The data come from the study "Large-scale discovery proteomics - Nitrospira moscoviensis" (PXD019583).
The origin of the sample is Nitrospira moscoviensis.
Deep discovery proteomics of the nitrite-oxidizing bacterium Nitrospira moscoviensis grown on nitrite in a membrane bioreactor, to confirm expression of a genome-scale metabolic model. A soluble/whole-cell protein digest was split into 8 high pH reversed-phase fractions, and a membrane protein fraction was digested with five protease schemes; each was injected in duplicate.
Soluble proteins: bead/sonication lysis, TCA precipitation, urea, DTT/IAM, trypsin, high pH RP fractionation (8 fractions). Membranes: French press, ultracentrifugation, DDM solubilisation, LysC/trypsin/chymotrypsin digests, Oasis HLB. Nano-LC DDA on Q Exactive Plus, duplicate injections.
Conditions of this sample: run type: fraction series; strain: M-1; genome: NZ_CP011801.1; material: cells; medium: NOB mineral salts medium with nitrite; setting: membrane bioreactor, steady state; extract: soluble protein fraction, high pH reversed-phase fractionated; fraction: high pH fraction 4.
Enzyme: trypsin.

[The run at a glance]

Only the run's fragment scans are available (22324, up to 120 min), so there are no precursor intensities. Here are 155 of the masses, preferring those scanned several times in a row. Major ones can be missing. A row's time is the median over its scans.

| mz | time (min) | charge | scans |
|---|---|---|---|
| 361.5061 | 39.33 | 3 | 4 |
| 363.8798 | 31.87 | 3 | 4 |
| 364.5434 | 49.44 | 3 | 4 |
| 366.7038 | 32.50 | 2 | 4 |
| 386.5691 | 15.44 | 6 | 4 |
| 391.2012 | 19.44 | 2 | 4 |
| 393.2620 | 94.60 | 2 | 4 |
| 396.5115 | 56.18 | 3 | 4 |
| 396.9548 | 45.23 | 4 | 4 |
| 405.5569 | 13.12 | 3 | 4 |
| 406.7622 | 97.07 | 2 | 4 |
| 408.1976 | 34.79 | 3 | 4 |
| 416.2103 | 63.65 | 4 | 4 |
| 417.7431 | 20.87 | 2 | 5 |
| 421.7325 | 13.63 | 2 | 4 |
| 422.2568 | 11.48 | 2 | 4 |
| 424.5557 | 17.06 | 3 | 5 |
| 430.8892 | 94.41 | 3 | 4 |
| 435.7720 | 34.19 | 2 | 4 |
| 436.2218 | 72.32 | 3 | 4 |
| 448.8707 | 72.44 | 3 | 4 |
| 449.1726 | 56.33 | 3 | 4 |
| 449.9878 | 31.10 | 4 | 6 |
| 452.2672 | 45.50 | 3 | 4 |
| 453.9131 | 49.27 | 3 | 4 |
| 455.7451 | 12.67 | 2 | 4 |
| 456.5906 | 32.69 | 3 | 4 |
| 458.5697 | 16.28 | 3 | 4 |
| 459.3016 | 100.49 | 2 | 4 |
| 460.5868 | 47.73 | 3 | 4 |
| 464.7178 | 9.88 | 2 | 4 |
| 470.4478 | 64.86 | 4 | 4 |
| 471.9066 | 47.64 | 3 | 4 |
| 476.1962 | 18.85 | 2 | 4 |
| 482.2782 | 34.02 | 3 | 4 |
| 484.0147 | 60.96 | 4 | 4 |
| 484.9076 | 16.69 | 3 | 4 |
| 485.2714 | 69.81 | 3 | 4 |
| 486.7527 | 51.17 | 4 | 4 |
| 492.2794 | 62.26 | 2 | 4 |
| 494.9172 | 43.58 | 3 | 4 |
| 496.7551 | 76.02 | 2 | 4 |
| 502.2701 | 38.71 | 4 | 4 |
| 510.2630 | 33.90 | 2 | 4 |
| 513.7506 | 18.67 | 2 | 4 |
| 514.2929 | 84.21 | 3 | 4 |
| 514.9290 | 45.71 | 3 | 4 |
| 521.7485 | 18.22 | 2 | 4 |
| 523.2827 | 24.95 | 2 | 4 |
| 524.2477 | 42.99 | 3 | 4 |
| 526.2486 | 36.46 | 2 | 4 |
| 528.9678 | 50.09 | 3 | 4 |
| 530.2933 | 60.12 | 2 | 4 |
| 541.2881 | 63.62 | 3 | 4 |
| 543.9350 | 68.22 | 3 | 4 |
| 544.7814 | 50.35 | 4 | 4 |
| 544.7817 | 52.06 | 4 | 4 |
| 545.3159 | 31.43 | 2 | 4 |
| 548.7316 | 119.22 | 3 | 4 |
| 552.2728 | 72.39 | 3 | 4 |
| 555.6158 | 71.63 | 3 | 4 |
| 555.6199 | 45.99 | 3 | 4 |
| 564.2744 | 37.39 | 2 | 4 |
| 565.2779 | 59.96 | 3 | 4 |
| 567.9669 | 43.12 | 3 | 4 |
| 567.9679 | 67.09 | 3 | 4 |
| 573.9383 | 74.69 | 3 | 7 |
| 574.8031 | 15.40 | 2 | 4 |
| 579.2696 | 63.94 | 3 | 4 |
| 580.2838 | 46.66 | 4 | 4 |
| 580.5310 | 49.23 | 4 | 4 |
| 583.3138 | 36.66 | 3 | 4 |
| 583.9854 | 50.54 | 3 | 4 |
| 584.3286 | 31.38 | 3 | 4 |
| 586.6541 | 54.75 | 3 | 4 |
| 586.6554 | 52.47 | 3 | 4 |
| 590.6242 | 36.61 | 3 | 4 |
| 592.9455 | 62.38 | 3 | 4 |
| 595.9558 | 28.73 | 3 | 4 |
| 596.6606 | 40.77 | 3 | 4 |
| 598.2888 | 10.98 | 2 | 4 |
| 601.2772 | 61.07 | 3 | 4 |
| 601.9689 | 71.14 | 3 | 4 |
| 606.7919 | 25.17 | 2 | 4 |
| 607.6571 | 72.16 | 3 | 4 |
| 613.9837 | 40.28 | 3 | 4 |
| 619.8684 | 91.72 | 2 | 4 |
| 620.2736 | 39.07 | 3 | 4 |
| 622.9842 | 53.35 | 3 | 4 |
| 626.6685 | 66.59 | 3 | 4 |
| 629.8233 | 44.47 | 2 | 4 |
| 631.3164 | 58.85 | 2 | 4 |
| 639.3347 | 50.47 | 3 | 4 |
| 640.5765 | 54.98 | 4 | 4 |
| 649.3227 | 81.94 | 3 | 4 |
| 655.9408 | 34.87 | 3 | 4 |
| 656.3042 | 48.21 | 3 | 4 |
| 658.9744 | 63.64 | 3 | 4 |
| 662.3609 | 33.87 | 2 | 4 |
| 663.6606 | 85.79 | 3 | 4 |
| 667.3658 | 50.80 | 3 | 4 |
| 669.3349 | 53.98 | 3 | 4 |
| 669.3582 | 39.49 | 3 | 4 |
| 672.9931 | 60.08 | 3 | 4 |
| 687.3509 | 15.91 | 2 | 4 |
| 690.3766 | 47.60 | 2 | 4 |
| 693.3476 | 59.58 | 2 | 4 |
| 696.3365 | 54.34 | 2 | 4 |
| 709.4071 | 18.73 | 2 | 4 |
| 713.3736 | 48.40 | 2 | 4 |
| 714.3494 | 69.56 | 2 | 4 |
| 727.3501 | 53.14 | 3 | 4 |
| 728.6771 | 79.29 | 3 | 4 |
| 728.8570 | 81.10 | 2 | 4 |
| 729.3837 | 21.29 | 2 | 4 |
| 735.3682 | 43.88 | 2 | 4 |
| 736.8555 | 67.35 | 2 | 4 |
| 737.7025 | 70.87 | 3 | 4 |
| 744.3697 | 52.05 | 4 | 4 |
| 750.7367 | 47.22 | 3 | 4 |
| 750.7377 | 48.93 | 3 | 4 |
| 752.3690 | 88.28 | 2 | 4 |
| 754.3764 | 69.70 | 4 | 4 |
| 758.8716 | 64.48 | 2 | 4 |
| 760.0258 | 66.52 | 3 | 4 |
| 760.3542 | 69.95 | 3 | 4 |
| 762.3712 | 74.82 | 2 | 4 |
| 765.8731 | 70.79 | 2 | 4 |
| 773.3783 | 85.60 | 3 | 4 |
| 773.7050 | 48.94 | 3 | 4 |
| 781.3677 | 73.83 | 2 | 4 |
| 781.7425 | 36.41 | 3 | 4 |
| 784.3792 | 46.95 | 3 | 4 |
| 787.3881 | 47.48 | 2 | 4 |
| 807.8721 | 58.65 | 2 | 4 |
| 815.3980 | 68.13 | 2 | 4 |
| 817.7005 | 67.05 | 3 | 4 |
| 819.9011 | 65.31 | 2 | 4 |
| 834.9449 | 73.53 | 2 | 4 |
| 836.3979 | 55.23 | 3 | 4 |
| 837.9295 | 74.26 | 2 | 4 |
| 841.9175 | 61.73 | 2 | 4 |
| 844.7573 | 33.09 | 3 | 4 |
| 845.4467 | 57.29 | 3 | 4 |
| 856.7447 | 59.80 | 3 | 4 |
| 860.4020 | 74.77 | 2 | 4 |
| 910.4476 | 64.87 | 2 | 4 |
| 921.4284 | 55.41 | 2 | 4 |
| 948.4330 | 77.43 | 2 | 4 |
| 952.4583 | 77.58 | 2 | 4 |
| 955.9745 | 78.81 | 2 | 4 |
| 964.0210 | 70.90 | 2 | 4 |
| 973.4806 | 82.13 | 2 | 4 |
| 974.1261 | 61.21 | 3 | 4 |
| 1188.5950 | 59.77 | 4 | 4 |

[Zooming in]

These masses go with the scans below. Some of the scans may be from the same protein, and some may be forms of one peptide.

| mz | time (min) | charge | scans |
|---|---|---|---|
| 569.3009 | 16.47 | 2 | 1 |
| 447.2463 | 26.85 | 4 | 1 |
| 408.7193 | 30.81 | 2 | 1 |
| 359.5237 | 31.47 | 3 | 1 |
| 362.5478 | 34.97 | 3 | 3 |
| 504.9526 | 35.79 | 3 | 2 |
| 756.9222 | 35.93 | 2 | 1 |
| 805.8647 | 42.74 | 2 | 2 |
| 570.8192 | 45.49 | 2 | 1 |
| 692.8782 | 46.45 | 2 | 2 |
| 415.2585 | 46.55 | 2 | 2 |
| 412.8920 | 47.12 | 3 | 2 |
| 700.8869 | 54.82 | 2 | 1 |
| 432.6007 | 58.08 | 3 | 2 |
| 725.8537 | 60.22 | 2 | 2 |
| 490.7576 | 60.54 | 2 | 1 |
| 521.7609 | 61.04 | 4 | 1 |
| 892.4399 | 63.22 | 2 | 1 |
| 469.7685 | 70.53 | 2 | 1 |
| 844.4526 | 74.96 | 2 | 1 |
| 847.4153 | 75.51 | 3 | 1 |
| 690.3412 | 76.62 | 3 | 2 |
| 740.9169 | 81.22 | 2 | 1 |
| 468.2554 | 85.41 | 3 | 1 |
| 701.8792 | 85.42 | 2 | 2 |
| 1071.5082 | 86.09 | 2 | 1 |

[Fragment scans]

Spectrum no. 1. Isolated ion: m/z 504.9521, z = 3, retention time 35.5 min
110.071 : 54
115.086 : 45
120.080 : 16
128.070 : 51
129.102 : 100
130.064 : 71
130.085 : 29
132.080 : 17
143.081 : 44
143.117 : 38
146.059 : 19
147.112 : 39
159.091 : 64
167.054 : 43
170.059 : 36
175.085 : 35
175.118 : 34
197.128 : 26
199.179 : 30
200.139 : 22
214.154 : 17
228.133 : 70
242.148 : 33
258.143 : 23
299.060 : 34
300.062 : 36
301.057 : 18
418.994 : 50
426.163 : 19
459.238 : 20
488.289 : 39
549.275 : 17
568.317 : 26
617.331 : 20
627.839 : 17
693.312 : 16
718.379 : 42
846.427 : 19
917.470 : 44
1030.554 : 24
Top candidate: AAVQLLAQTEGAGRK
Estimated probability: 99%
Next best: -
Peaks accounted for: 115.09 -> a2; 129.10 -> y1-H2O; 130.09 -> y1-NH3; 143.08 -> b2; 147.11 -> y1; 214.15 -> a3; 242.15 -> b3; 459.24 -> y9++; 488.29 -> y5; 617.33 -> y6; 627.84 -> y12-NH3++; 718.38 -> y7; 846.43 -> y8; 917.47 -> y9; 1030.55 -> y10

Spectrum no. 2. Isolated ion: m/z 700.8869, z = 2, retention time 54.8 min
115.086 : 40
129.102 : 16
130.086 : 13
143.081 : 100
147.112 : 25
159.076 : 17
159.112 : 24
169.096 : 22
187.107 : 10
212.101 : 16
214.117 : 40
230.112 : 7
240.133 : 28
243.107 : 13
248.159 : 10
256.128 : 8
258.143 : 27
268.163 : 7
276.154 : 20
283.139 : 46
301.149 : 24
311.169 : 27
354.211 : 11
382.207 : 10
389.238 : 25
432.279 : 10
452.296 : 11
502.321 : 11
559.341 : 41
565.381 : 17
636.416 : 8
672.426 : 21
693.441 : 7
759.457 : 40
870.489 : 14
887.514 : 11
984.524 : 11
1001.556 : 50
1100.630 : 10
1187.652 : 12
Top candidate: AAASVNQSLGLLEK
Estimated probability: 99%
Next best: -
Peaks accounted for: 115.09 -> a2; 129.10 -> y1-H2O; 130.09 -> y1-NH3; 143.08 -> b2; 147.11 -> y1; 159.08 -> int. AS; 159.11 -> int. SV-CO; 169.10 -> int. SV-H2O; 187.11 -> int. SV; 212.10 -> int. AAS-H2O; 214.12 -> b3; 230.11 -> int. AAS; 243.11 -> int. NQ; 258.14 -> y2-H2O; 276.15 -> y2; 283.14 -> b4-H2O; 301.15 -> b4; 382.21 -> b5-H2O; 389.24 -> y3; 502.32 -> y4; 559.34 -> y5; 672.43 -> y6; 759.46 -> y7; 870.49 -> y8-NH3; 887.51 -> y8; 984.52 -> y9-NH3; 1001.56 -> y9; 1100.63 -> y10; 1187.65 -> y11

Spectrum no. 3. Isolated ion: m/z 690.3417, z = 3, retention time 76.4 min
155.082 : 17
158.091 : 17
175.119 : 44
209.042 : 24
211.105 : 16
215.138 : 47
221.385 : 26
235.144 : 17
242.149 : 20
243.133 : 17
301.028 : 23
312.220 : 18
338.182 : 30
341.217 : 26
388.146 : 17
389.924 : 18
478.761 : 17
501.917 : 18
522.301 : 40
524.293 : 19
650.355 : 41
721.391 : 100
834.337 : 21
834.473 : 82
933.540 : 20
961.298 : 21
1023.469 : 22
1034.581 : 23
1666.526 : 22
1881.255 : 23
Top candidate: not identified

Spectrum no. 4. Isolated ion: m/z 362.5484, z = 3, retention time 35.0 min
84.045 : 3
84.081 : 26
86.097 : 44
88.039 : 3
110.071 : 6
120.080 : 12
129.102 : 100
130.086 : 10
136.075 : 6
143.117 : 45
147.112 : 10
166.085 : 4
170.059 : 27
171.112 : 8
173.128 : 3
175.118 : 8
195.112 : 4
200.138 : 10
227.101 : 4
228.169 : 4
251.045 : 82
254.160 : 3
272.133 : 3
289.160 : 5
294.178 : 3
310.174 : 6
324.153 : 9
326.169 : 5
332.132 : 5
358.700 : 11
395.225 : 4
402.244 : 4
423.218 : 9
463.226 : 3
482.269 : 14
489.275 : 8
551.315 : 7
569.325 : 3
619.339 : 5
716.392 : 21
Top candidate: AVAKPPEVKF
Estimated probability: 99%
Next best: -
Peaks accounted for: 84.05 -> imm(E-H2O); 84.08 -> imm(K-NH3); 120.08 -> imm(F); 143.12 -> a2; 166.09 -> y1; 171.11 -> b2; 294.18 -> y2; 310.17 -> y5++; 324.15 -> int. PPE; 326.17 -> int. PEV; 358.70 -> y6++; 423.22 -> int. PPEV; 551.32 -> int. PPEVK; 619.34 -> y5; 716.39 -> y6

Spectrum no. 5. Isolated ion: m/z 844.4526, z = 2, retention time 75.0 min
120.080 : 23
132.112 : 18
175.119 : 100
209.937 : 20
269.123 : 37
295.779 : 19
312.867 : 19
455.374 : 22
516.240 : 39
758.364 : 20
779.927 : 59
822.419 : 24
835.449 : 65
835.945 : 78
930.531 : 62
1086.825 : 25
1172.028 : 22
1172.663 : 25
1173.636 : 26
Top candidate: ERTELEPVAVLFER
Estimated probability: 90%
Next best: -
Peaks accounted for: 120.08 -> imm(F); 175.12 -> y1; 269.12 -> b2-NH3; 516.24 -> b4; 758.36 -> b6; 779.93 -> y13++; 835.45 -> prec-H2O++; 835.95 -> prec-NH3++; 930.53 -> y8; 1172.66 -> y10

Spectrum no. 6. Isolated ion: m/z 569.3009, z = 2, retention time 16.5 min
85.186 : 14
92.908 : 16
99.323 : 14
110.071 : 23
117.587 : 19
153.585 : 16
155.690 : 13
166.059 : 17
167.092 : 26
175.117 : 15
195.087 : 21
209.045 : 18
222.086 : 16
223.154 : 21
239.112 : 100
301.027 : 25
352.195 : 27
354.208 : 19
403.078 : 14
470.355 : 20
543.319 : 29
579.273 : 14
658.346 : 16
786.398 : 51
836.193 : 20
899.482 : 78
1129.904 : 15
Top candidate: THLQDATPVR
Estimated probability: 99%
Next best: -
Peaks accounted for: 110.07 -> imm(H); 175.12 -> y1; 239.11 -> b2; 352.20 -> b3; 354.21 -> y3-NH3; 543.32 -> y5; 658.35 -> y6; 786.40 -> y7; 899.48 -> y8

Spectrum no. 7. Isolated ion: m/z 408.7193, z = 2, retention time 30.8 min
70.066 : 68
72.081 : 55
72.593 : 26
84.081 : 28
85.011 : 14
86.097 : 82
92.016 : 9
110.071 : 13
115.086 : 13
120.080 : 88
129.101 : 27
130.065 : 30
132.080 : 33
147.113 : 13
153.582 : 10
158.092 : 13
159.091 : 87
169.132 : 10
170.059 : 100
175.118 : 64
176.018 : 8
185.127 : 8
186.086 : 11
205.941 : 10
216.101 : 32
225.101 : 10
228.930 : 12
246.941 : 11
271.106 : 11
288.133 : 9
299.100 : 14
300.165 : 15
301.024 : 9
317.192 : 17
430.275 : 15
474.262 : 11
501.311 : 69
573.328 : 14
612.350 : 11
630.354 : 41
Top candidate: WEALAAR
Estimated probability: 99%
Next best: -
Peaks accounted for: 86.10 -> imm(L/I); 158.09 -> y1-NH3; 159.09 -> imm(W); 175.12 -> y1; 288.13 -> a2; 300.17 -> y3-NH3; 317.19 -> y3; 430.28 -> y4; 501.31 -> y5; 630.35 -> y6

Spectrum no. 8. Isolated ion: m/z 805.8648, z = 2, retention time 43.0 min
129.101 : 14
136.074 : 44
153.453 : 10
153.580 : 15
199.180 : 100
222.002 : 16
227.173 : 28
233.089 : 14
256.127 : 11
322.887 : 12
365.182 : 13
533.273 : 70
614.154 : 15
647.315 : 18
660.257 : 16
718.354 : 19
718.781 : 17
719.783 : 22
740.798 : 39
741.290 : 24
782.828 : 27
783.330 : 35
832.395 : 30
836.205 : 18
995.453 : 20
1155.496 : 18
Top candidate: IINDC[Carbamidomethyl]YNANPASMK
Estimated probability: 99%
Next best: -
Peaks accounted for: 129.10 -> y1-H2O; 136.07 -> imm(Y); 199.18 -> a2; 227.17 -> b2; 256.13 -> int. PAS; 365.18 -> y3; 533.27 -> y5; 647.32 -> y6; 718.35 -> y7; 832.40 -> y8; 995.45 -> y9; 1155.50 -> y10

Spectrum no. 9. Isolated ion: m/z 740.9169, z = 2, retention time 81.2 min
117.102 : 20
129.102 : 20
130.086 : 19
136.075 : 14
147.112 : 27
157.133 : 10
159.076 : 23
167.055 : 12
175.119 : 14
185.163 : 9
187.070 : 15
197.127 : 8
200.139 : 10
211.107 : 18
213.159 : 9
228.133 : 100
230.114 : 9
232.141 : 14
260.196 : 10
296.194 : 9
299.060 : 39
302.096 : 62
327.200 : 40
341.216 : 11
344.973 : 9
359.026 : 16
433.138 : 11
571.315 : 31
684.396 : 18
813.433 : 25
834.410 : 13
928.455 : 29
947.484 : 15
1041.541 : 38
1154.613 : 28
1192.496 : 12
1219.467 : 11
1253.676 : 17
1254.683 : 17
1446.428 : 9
Top candidate: VQVLLDELPLEGR
Estimated probability: 99%
Next best: -
Peaks accounted for: 175.12 -> y1; 200.14 -> a2; 211.11 -> b2-NH3; 228.13 -> b2; 232.14 -> y2; 327.20 -> b3; 341.22 -> int. QVL; 571.32 -> y5; 684.40 -> y6; 813.43 -> y7; 928.46 -> y8; 1041.54 -> y9; 1154.61 -> y10; 1253.68 -> y11; 1254.68 -> y11 isotope

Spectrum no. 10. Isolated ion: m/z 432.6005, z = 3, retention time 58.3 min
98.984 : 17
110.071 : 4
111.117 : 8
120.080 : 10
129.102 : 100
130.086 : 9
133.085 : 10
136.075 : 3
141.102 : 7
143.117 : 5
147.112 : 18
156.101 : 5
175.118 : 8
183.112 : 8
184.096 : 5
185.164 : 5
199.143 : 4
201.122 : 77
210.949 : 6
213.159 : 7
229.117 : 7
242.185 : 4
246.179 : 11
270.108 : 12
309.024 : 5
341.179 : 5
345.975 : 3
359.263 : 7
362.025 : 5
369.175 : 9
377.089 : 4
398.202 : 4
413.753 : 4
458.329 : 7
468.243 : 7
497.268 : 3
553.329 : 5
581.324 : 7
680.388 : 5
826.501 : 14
Top candidate: DLIKPGDVVLVK
Estimated probability: 99%
Next best: -
Peaks accounted for: 129.10 -> y1-H2O; 130.09 -> y1-NH3; 147.11 -> y1; 201.12 -> a2; 229.12 -> b2; 246.18 -> y2; 270.11 -> int. PGD; 359.26 -> y3; 369.18 -> int. PGDV; 398.20 -> int. KPGD; 413.75 -> y8++; 458.33 -> y4; 468.24 -> int. PGDVV; 581.32 -> int. PGDVVL; 826.50 -> y8

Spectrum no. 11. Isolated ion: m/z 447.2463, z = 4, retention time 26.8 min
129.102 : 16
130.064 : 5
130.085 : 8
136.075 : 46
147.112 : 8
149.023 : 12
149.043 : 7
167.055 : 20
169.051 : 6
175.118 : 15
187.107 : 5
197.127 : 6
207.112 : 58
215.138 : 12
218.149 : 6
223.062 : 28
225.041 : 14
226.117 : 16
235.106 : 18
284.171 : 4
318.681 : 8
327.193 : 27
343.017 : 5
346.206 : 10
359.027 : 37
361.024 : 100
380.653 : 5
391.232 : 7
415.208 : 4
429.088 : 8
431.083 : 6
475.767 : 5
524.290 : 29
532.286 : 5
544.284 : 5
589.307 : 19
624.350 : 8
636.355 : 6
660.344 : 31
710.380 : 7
Top candidate: ELAPQVTPANRPHTVR
Estimated probability: 90%
Next best: -
Peaks accounted for: 175.12 -> y1; 215.14 -> a2; 475.77 -> y8++; 524.29 -> y9++; 624.35 -> y11++
Likely interfering peptide: AYAGWGAAK [z=2] - 147.11 -> y1; 218.15 -> y2; 235.11 -> b2; 346.21 -> y4; 532.29 -> y5; 589.31 -> y6; 660.34 -> y7

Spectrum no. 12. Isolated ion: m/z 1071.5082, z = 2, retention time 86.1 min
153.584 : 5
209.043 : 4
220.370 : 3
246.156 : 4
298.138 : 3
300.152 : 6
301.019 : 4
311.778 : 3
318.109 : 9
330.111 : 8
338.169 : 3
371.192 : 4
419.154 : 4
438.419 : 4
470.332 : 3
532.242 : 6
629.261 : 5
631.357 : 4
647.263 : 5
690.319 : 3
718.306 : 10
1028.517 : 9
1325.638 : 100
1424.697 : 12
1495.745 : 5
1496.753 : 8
Top candidate: DTMGELAVPAEAYYGVQTAR
Estimated probability: 90%
Next best: -
Peaks accounted for: 246.16 -> y2; 298.14 -> int. PAE; 300.15 -> int. GEL; 318.11 -> int. MGE; 330.11 -> b3-H2O; 371.19 -> int. GELA; 419.15 -> int. TMGE; 532.24 -> int. PAEAY; 629.26 -> b6-H2O; 631.36 -> y6; 647.26 -> b6; 718.31 -> b7; 1028.52 -> y9; 1325.64 -> y12; 1424.70 -> y13; 1495.75 -> y14; 1496.75 -> y14 isotope

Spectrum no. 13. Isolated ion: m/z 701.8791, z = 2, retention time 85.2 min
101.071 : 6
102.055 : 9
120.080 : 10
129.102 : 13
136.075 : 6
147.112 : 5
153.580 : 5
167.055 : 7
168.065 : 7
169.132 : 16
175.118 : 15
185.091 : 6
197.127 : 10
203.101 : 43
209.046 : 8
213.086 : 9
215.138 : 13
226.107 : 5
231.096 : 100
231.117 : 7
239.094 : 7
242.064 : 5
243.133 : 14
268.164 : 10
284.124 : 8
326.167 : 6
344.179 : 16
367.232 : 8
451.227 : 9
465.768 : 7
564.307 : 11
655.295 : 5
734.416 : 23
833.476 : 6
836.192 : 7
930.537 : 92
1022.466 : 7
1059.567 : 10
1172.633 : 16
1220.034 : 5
Against scan 5, this peptide measures about 285.15 Da lighter. Shared peaks include scan 5's y1 and y8. Moved by the same mass: scan 5's b4 to 231.10 (b2 here).
Top candidate: TELEPVAVLFER
Estimated probability: 99%
Next best: -
Peaks accounted for: 102.06 -> imm(E); 120.08 -> imm(F); 169.13 -> int. PV-CO; 175.12 -> y1; 197.13 -> int. PV; 203.10 -> a2; 213.09 -> b2-H2O; 215.14 -> int. EL-CO; 231.10 -> b2; 243.13 -> int. EL; 268.16 -> int. PVA; 326.17 -> b3-H2O; 344.18 -> b3; 367.23 -> int. PVAV; 451.23 -> y3; 465.77 -> y8++; 564.31 -> y4; 734.42 -> y6; 833.48 -> y7; 930.54 -> y8; 1059.57 -> y9

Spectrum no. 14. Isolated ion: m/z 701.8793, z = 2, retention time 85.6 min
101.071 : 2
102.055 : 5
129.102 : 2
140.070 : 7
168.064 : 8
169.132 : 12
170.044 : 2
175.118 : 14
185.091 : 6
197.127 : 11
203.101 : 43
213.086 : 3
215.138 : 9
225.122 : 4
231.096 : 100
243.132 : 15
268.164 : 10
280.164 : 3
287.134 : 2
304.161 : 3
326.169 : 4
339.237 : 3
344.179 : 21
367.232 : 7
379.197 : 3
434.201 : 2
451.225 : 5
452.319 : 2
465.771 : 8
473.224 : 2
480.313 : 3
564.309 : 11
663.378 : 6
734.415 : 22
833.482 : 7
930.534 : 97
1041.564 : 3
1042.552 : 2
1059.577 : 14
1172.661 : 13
The same precursor as scan 13 and at about the same time. The peaks in common include that scan's y1, y3, y4, y6, y7, y8, y8++ and y9.
Top candidate: TELEPVAVLFER
Estimated probability: 99%
Next best: -
Peaks accounted for: 102.06 -> imm(E); 169.13 -> int. PV-CO; 175.12 -> y1; 197.13 -> int. PV; 203.10 -> a2; 213.09 -> b2-H2O; 215.14 -> int. EL-CO; 225.12 -> int. EL-H2O; 231.10 -> b2; 243.13 -> int. EL; 268.16 -> int. PVA; 287.13 -> y2-NH3; 304.16 -> y2; 326.17 -> b3-H2O; 344.18 -> b3; 367.23 -> int. PVAV; 434.20 -> y3-NH3; 451.23 -> y3; 465.77 -> y8++; 473.22 -> b4; 480.31 -> int. PVAVL; 564.31 -> y4; 663.38 -> y5; 734.42 -> y6; 833.48 -> y7; 930.53 -> y8; 1041.56 -> y9-H2O; 1042.55 -> y9-NH3; 1059.58 -> y9; 1172.66 -> y10

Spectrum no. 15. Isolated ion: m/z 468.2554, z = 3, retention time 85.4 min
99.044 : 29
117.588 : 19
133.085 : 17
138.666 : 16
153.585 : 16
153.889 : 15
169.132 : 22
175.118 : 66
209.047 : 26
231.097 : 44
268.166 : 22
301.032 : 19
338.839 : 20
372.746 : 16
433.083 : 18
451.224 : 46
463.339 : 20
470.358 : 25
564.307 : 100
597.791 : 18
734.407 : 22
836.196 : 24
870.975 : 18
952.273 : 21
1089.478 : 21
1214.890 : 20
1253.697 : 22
The same neutral mass as scan 14, in a different charge state and at about the same time. Recurring here: that scan's b2, y1, y3, y4 and y6.
Top candidate: TELEPVAVLFER
Estimated probability: 90%
Next best: -
Peaks accounted for: 175.12 -> y1; 231.10 -> b2; 451.22 -> y3; 564.31 -> y4; 734.41 -> y6

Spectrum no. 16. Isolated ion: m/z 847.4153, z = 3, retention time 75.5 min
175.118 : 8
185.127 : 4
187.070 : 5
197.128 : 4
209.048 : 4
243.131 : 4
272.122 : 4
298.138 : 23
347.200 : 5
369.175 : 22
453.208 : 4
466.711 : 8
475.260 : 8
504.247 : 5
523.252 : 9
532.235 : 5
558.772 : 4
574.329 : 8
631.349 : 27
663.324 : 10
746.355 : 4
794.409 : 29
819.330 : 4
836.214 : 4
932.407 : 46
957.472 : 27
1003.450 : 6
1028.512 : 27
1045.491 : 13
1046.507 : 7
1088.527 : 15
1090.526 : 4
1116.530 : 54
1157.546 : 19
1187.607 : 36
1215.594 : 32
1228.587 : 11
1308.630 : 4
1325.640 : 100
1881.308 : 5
Against scan 12, this peptide measures about 398.22 Da heavier. The peaks in common include scan 12's y6, y9 and y12. Shifted by that mass: that scan's b6 to 1045.49 (b9 here), b7 to 1116.53 (b10 here).
Top candidate: IERDTMGELAVPAEAYYGVQTAR
Estimated probability: 99%
Next best: -
Peaks accounted for: 175.12 -> y1; 185.13 -> int. LA; 187.07 -> int. GE; 197.13 -> int. VP; 243.13 -> b2; 272.12 -> int. AEA; 298.14 -> int. PAE; 347.20 -> y3; 369.18 -> int. PAEA; 466.71 -> b8++; 475.26 -> y4; 523.25 -> b9++; 532.24 -> int. PAEAY; 558.77 -> b10++; 574.33 -> y5; 631.35 -> y6; 663.32 -> y12++; 794.41 -> y7; 932.41 -> b8; 957.47 -> y8; 1028.51 -> y9; 1045.49 -> b9; 1088.53 -> b20-H2O++; 1116.53 -> b10; 1157.55 -> y10; 1187.61 -> a11; 1215.59 -> b11; 1228.59 -> y11; 1325.64 -> y12

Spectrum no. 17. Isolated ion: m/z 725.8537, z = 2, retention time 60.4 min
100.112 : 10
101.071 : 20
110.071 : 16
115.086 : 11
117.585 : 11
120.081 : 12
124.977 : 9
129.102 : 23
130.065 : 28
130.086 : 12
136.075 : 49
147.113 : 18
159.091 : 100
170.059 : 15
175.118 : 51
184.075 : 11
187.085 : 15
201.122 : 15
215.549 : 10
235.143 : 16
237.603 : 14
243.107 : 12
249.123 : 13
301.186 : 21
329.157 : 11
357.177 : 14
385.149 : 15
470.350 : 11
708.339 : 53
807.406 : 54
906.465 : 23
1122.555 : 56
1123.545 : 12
Top candidate: AAWSEVVNQYQR
Estimated probability: 90%
Next best: -
Peaks accounted for: 101.07 -> imm(Q); 115.09 -> a2; 136.08 -> imm(Y); 159.09 -> imm(W); 175.12 -> y1; 243.11 -> int. NQ; 329.16 -> b3; 708.34 -> y5; 807.41 -> y6; 906.47 -> y7; 1122.56 -> y9

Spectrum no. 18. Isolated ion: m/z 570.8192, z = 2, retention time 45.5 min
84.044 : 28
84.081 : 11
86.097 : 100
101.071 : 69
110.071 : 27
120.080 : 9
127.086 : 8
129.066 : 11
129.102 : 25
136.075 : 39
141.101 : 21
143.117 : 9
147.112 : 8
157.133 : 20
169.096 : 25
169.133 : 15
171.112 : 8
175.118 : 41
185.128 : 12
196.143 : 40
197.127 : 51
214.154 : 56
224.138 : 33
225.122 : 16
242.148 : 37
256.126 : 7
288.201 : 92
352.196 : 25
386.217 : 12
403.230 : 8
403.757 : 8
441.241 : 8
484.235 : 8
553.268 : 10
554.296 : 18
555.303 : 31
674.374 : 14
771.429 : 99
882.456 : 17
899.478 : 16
Top candidate: QIQPASLDLR
Estimated probability: 99%
Next best: -
Peaks accounted for: 84.04 -> imm(Q-NH3); 86.10 -> imm(L/I); 101.07 -> a1; 141.10 -> int. PA-CO; 169.10 -> int. PA; 175.12 -> y1; 214.15 -> a2; 224.14 -> b2-H2O; 225.12 -> b2-NH3; 242.15 -> b2; 256.13 -> int. PAS; 288.20 -> y2; 352.20 -> b3-H2O; 386.22 -> y7++; 403.23 -> y3; 441.24 -> y8-H2O++; 484.24 -> int. PASLD; 674.37 -> y6; 771.43 -> y7; 882.46 -> y8-NH3; 899.48 -> y8

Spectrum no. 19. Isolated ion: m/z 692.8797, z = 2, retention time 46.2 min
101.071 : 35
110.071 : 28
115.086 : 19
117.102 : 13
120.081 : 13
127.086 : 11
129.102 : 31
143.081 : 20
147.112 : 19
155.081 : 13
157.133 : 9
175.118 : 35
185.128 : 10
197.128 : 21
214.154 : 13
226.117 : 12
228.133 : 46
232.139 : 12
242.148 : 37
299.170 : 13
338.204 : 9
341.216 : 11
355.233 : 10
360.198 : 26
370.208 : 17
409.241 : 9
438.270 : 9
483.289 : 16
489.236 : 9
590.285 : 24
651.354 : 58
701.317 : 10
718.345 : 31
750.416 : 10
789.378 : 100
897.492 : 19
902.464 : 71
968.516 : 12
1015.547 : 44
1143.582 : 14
Compared with scan 1, this peptide measures about 128.09 Da lighter. The peaks in common include scan 1's b2 and b3. Moved by the same mass: that scan's y5 to 360.20 (y4 here), y6 to 489.24 (y5 here), y7 to 590.29 (y6 here), y8 to 718.35 (y7 here), y9 to 789.38 (y8 here).
Top candidate: AAVQLLAQTEGAGR
Estimated probability: 99%
Next best: -
Peaks accounted for: 101.07 -> imm(Q); 115.09 -> a2; 143.08 -> b2; 157.13 -> int. LA-CO; 175.12 -> y1; 185.13 -> int. LA; 214.15 -> a3; 228.13 -> int. VQ; 232.14 -> y2; 242.15 -> b3; 299.17 -> int. AVQ; 341.22 -> int. VQL; 355.23 -> int. QLL; 360.20 -> y4; 370.21 -> b4; 483.29 -> b5; 489.24 -> y5; 590.29 -> y6; 701.32 -> y7-NH3; 718.35 -> y7; 789.38 -> y8; 902.46 -> y9; 1015.55 -> y10

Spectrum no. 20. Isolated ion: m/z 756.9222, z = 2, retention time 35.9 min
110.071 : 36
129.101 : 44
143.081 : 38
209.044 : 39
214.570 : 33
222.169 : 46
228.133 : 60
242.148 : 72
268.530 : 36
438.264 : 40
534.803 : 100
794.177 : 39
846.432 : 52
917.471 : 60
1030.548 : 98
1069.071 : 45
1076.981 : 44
The same neutral mass as scan 1, in a different charge state and at about the same time. Shared peaks include that scan's b2, b3, y8, y9 and y10.
Top candidate: AAVQLLAQTEGAGRK
Estimated probability: 90%
Next best: -
Peaks accounted for: 129.10 -> y1-H2O; 143.08 -> b2; 242.15 -> b3; 846.43 -> y8; 917.47 -> y9; 1030.55 -> y10

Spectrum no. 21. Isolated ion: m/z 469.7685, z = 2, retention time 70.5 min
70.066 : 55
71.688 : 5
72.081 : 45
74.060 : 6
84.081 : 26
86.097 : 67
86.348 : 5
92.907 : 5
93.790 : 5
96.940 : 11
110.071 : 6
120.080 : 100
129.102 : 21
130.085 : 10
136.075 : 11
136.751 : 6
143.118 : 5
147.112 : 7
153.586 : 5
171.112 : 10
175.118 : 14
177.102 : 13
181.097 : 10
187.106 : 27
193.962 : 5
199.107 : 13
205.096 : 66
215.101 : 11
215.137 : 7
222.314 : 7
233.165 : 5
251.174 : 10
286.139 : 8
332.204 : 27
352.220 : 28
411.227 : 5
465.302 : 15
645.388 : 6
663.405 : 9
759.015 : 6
Top candidate: unidentified

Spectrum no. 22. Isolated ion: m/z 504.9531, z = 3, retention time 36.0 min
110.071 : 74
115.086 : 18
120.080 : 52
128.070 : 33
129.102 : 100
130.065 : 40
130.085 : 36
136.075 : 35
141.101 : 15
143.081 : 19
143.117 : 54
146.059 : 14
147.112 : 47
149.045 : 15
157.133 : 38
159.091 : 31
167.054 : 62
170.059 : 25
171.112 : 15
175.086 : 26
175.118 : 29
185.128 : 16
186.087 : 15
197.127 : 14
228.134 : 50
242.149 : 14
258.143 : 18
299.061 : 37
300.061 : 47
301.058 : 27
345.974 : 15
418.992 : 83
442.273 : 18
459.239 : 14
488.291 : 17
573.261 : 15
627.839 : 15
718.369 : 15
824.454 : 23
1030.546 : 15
The same precursor as scan 1. The peaks in common include scan 1's b2, b3, y1, y5, y7, y9++ and y10.
Top candidate: AAVQLLAQTEGAGRK
Estimated probability: 90%
Next best: -
Peaks accounted for: 115.09 -> a2; 129.10 -> y1-H2O; 130.09 -> y1-NH3; 143.08 -> b2; 147.11 -> y1; 242.15 -> b3; 459.24 -> y9++; 488.29 -> y5; 627.84 -> y12-NH3++; 718.37 -> y7; 1030.55 -> y10

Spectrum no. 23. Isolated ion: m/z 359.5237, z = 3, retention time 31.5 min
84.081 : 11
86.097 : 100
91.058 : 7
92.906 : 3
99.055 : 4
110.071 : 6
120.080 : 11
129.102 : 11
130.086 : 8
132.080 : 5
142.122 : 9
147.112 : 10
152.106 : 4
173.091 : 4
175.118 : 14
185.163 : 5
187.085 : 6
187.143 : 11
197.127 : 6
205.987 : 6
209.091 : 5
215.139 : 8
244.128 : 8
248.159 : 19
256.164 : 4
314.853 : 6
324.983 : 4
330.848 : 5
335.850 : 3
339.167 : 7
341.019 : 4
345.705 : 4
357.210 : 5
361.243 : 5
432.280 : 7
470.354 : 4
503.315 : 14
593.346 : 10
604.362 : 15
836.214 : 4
Top candidate: AWEPPAHIR
Estimated probability: 60%
Next best: WAEVRM[Oxidation]LR, probability 25%
Peaks accounted for (best match): 86.10 -> imm(L/I); 110.07 -> imm(H); 175.12 -> y1; 335.85 -> y8+++; 345.71 -> y6++; 593.35 -> y5

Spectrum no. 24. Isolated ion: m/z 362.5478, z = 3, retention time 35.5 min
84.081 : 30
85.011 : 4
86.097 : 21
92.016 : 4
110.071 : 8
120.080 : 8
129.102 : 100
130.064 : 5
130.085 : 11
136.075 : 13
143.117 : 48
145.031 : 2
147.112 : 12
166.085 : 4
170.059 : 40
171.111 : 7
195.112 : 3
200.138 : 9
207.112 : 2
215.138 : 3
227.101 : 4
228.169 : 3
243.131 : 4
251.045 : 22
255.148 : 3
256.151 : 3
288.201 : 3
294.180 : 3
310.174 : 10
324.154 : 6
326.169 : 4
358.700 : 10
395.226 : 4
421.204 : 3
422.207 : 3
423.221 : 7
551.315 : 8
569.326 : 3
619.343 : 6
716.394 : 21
The same precursor as scan 4. Recurring here: scan 4's b2, y1, y2, y5, y5++, y6 and y6++.
Top candidate: AVAKPPEVKF
Estimated probability: 99%
Next best: -
Peaks accounted for: 84.08 -> imm(K-NH3); 120.08 -> imm(F); 143.12 -> a2; 166.09 -> y1; 171.11 -> b2; 294.18 -> y2; 310.17 -> y5++; 324.15 -> int. PPE; 326.17 -> int. PEV; 358.70 -> y6++; 423.22 -> int. PPEV; 551.32 -> int. PPEVK; 619.34 -> y5; 716.39 -> y6

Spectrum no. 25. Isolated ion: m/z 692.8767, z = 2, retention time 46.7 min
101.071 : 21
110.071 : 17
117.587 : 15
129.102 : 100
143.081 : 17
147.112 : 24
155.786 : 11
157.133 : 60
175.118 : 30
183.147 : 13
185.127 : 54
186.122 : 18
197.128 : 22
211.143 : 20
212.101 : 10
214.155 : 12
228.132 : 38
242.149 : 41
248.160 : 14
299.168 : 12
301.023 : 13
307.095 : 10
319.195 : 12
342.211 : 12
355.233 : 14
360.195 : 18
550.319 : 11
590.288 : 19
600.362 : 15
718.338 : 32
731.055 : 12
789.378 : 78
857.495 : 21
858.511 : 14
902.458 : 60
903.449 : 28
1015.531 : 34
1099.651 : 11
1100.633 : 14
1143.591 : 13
The same precursor as scan 19 and at about the same time. Shared peaks include that scan's b3, y1, y4, y6, y7, y8, y9 and y10.
Top candidate: AAVQLLAQTEGAGR
Estimated probability: 99%
Next best: -
Peaks accounted for: 101.07 -> imm(Q); 143.08 -> b2; 175.12 -> y1; 214.16 -> a3; 242.15 -> b3; 299.17 -> int. AVQ; 355.23 -> int. QLL; 360.20 -> y4; 590.29 -> y6; 718.34 -> y7; 789.38 -> y8; 902.46 -> y9; 1015.53 -> y10; 1143.59 -> y11

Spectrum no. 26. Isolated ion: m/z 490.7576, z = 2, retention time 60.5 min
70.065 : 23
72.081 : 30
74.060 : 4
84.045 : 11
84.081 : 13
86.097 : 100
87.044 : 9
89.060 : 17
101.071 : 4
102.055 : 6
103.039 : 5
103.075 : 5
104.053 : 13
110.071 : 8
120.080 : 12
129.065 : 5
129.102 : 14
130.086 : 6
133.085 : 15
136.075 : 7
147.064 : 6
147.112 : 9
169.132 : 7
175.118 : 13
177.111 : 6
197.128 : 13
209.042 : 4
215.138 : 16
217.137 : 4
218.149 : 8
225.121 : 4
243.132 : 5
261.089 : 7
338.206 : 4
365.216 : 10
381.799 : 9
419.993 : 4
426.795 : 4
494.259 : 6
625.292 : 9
Top candidate: ELLMEFAK
Estimated probability: 99%
Next best: -
Peaks accounted for: 84.05 -> imm(E-H2O); 84.08 -> imm(K-NH3); 86.10 -> imm(L/I); 102.06 -> a1; 104.05 -> imm(M); 120.08 -> imm(F); 129.10 -> y1-H2O; 130.09 -> y1-NH3; 147.11 -> y1; 215.14 -> a2; 218.15 -> y2; 225.12 -> b2-H2O; 243.13 -> b2; 261.09 -> int. ME; 338.21 -> b3-H2O; 365.22 -> y3; 494.26 -> y4; 625.29 -> y5

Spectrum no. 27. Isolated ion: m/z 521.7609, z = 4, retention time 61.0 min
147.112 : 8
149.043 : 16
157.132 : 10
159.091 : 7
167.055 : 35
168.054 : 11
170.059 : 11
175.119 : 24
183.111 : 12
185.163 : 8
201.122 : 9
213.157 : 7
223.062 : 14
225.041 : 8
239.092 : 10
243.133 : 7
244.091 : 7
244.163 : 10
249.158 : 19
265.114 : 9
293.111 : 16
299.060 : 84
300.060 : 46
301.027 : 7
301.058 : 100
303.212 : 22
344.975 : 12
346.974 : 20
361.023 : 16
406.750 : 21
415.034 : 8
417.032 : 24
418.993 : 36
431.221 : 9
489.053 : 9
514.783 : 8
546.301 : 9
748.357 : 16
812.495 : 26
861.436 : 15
Top candidate: FKEINEAYEVLSDQDKR
Estimated probability: 90%
Next best: -
Peaks accounted for: 175.12 -> y1; 303.21 -> y2; 431.22 -> y7++; 546.30 -> y4; 748.36 -> y6; 861.44 -> y7

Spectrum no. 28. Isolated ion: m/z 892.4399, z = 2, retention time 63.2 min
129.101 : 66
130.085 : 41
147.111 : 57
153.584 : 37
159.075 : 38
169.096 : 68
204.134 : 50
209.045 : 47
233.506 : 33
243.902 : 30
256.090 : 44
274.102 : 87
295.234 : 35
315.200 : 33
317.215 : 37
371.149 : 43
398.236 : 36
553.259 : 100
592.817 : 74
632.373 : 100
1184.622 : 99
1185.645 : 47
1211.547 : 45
Top candidate: ASDAPASPPTAADPFAIGK
Estimated probability: 90%
Next best: -
Peaks accounted for: 129.10 -> y1-H2O; 130.09 -> y1-NH3; 147.11 -> y1; 159.08 -> b2; 169.10 -> int. AP; 204.13 -> y2; 256.09 -> b3-H2O; 274.10 -> b3; 317.22 -> y3; 553.26 -> int. PPTAAD; 592.82 -> y12++; 632.37 -> y6; 1184.62 -> y12

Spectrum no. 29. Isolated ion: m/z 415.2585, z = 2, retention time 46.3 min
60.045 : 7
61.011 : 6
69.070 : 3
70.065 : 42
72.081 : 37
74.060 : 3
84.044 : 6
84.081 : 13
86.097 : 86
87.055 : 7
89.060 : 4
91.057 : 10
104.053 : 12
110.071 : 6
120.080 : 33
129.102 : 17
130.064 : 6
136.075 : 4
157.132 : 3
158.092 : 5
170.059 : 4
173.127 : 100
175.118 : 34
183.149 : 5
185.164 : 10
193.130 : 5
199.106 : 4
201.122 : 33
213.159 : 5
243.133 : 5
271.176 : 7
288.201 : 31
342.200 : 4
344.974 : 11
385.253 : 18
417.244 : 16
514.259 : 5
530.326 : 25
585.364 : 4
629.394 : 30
Top candidate: SLVLEIR
Estimated probability: 99%
Next best: -
Peaks accounted for: 60.05 -> a1; 72.08 -> imm(V); 84.04 -> imm(E-H2O); 86.10 -> imm(L/I); 158.09 -> y1-NH3; 173.13 -> a2; 175.12 -> y1; 185.16 -> int. LV-CO; 201.12 -> b2; 213.16 -> int. LV; 243.13 -> int. LE; 271.18 -> y2-NH3; 288.20 -> y2; 342.20 -> int. VLE; 417.24 -> y3; 530.33 -> y4; 629.39 -> y5

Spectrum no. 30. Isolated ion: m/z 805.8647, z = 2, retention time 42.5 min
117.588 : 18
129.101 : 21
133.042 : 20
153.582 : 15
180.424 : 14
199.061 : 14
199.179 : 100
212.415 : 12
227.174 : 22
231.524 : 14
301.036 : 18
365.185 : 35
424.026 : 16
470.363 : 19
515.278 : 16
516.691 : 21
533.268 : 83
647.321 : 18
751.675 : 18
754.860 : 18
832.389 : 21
The same precursor as scan 8 and at about the same time. Shared peaks include scan 8's b2, y3, y5, y6 and y8.
Top candidate: IINDC[Carbamidomethyl]YNANPASMK
Estimated probability: 90%
Next best: -
Peaks accounted for: 129.10 -> y1-H2O; 133.04 -> imm(C(cam)); 199.18 -> a2; 227.17 -> b2; 365.19 -> y3; 533.27 -> y5; 647.32 -> y6; 832.39 -> y8

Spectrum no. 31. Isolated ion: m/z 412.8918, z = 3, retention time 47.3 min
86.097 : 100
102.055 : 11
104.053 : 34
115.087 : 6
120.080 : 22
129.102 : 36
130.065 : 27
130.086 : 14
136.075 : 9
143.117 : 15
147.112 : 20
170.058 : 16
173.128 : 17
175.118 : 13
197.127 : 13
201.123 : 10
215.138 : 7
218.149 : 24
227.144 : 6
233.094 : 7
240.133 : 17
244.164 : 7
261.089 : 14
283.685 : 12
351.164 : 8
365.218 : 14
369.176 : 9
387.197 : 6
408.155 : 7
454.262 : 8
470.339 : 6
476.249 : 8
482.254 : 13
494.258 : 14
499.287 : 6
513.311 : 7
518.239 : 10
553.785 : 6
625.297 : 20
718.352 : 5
Compared with scan 26, this peptide measures about 256.15 Da heavier. Shared peaks include scan 26's y1, y2, y3, y4 and y5. Moved by the same mass: scan 26's b2 to 499.29 (b4 here).
Top candidate: QKELLMEFAK
Estimated probability: 99%
Next best: -
Peaks accounted for: 86.10 -> imm(L/I); 102.06 -> imm(E); 104.05 -> imm(M); 120.08 -> b2-H2O++; 129.10 -> y1-H2O; 130.09 -> y1-NH3; 147.11 -> y1; 201.12 -> y2-NH3; 218.15 -> y2; 233.09 -> int. ME-CO; 240.13 -> b2-NH3; 261.09 -> int. ME; 365.22 -> y3; 369.18 -> b3-NH3; 408.16 -> int. MEF; 476.25 -> y4-H2O; 482.25 -> b4-NH3; 494.26 -> y4; 499.29 -> b4; 625.30 -> y5

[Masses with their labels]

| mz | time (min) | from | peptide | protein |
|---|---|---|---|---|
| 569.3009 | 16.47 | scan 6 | THLQDATPVR | fumC |
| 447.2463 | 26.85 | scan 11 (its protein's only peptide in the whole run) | ELAPQVTPANRPHTVR | Uncharacterized protein (A0A0K2GHF9) (rests on one peptide) |
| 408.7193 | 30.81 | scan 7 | WEALAAR | prfA |
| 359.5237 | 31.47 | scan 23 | AWEPPAHIR (uncertain) | Methyltransferase domain-containing protein (A0A0K2G861), if the peptide is right |
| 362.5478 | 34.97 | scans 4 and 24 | AVAKPPEVKF | LemA family protein (A0A0K2GJ93) |
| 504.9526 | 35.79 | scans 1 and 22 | AAVQLLAQTEGAGRK | murF |
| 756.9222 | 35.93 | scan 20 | AAVQLLAQTEGAGRK | murF |
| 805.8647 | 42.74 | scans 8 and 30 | IINDC[Carbamidomethyl]YNANPASMK | murF |
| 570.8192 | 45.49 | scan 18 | QIQPASLDLR | Putative 2-deoxycytidine 5-triphosphate deaminase (A0A0K2GHY9) |
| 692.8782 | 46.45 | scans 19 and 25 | AAVQLLAQTEGAGR | murF |
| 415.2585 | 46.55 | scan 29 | SLVLEIR | prfA |
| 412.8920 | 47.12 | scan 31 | QKELLMEFAK | dnaJ |
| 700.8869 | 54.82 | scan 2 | AAASVNQSLGLLEK | fumC |
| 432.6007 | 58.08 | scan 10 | DLIKPGDVVLVK | murF |
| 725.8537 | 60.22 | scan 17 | AAWSEVVNQYQR | LemA family protein (A0A0K2GJ93) |
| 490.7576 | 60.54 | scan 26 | ELLMEFAK | dnaJ |
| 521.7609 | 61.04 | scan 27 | FKEINEAYEVLSDQDKR | dnaJ |
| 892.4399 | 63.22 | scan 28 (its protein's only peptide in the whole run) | ASDAPASPPTAADPFAIGK | TonB C-terminal domain-containing protein (A0A0K2GJM9) (rests on one peptide) |
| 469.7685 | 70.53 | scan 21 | unknown | - |
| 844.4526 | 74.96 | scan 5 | ERTELEPVAVLFER | prfA |
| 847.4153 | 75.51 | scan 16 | IERDTMGELAVPAEAYYGVQTAR | fumC |
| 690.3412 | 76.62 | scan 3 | unknown | - |
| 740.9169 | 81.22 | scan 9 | VQVLLDELPLEGR | Methyltransferase domain-containing protein (A0A0K2G861) |
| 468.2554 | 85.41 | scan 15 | TELEPVAVLFER | prfA |
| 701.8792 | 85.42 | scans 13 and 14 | TELEPVAVLFER | prfA |
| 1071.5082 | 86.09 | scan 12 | DTMGELAVPAEAYYGVQTAR | fumC |

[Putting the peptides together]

- Scans 1, 8, 10, 19, 20, 22, 25 and 30: 4 peptides of UDP-N-acetylmuramoyl-tripeptide--D-alanyl-D-alanine ligase (murF, A0A0K2G873). These scans cover residues 346-374 and 445-456 of its 481 residues.
- Scans 2, 6, 12 and 16: 4 peptides of Fumarate hydratase class II (fumC, A0A0K2GC26). These scans cover residues 21-43, 69-82 and 201-210 of its 485 residues.
- Scans 4, 17 and 24: 2 peptides of LemA family protein (NITMOv2_4640, A0A0K2GJ93). These scans cover residues 37-48 and 190-199 of its 199 residues.
- Scans 5, 7, 13, 14, 15 and 29: 4 peptides of Peptide chain release factor 1 (prfA, A0A0K2G8F6). These scans cover residues 9-15, 41-54 and 114-120 of its 359 residues.
- Scans 26, 27 and 31: 3 peptides of Chaperone protein DnaJ (dnaJ, A0A0K2GD60). These scans cover residues 53-69 and 344-353 of its 375 residues.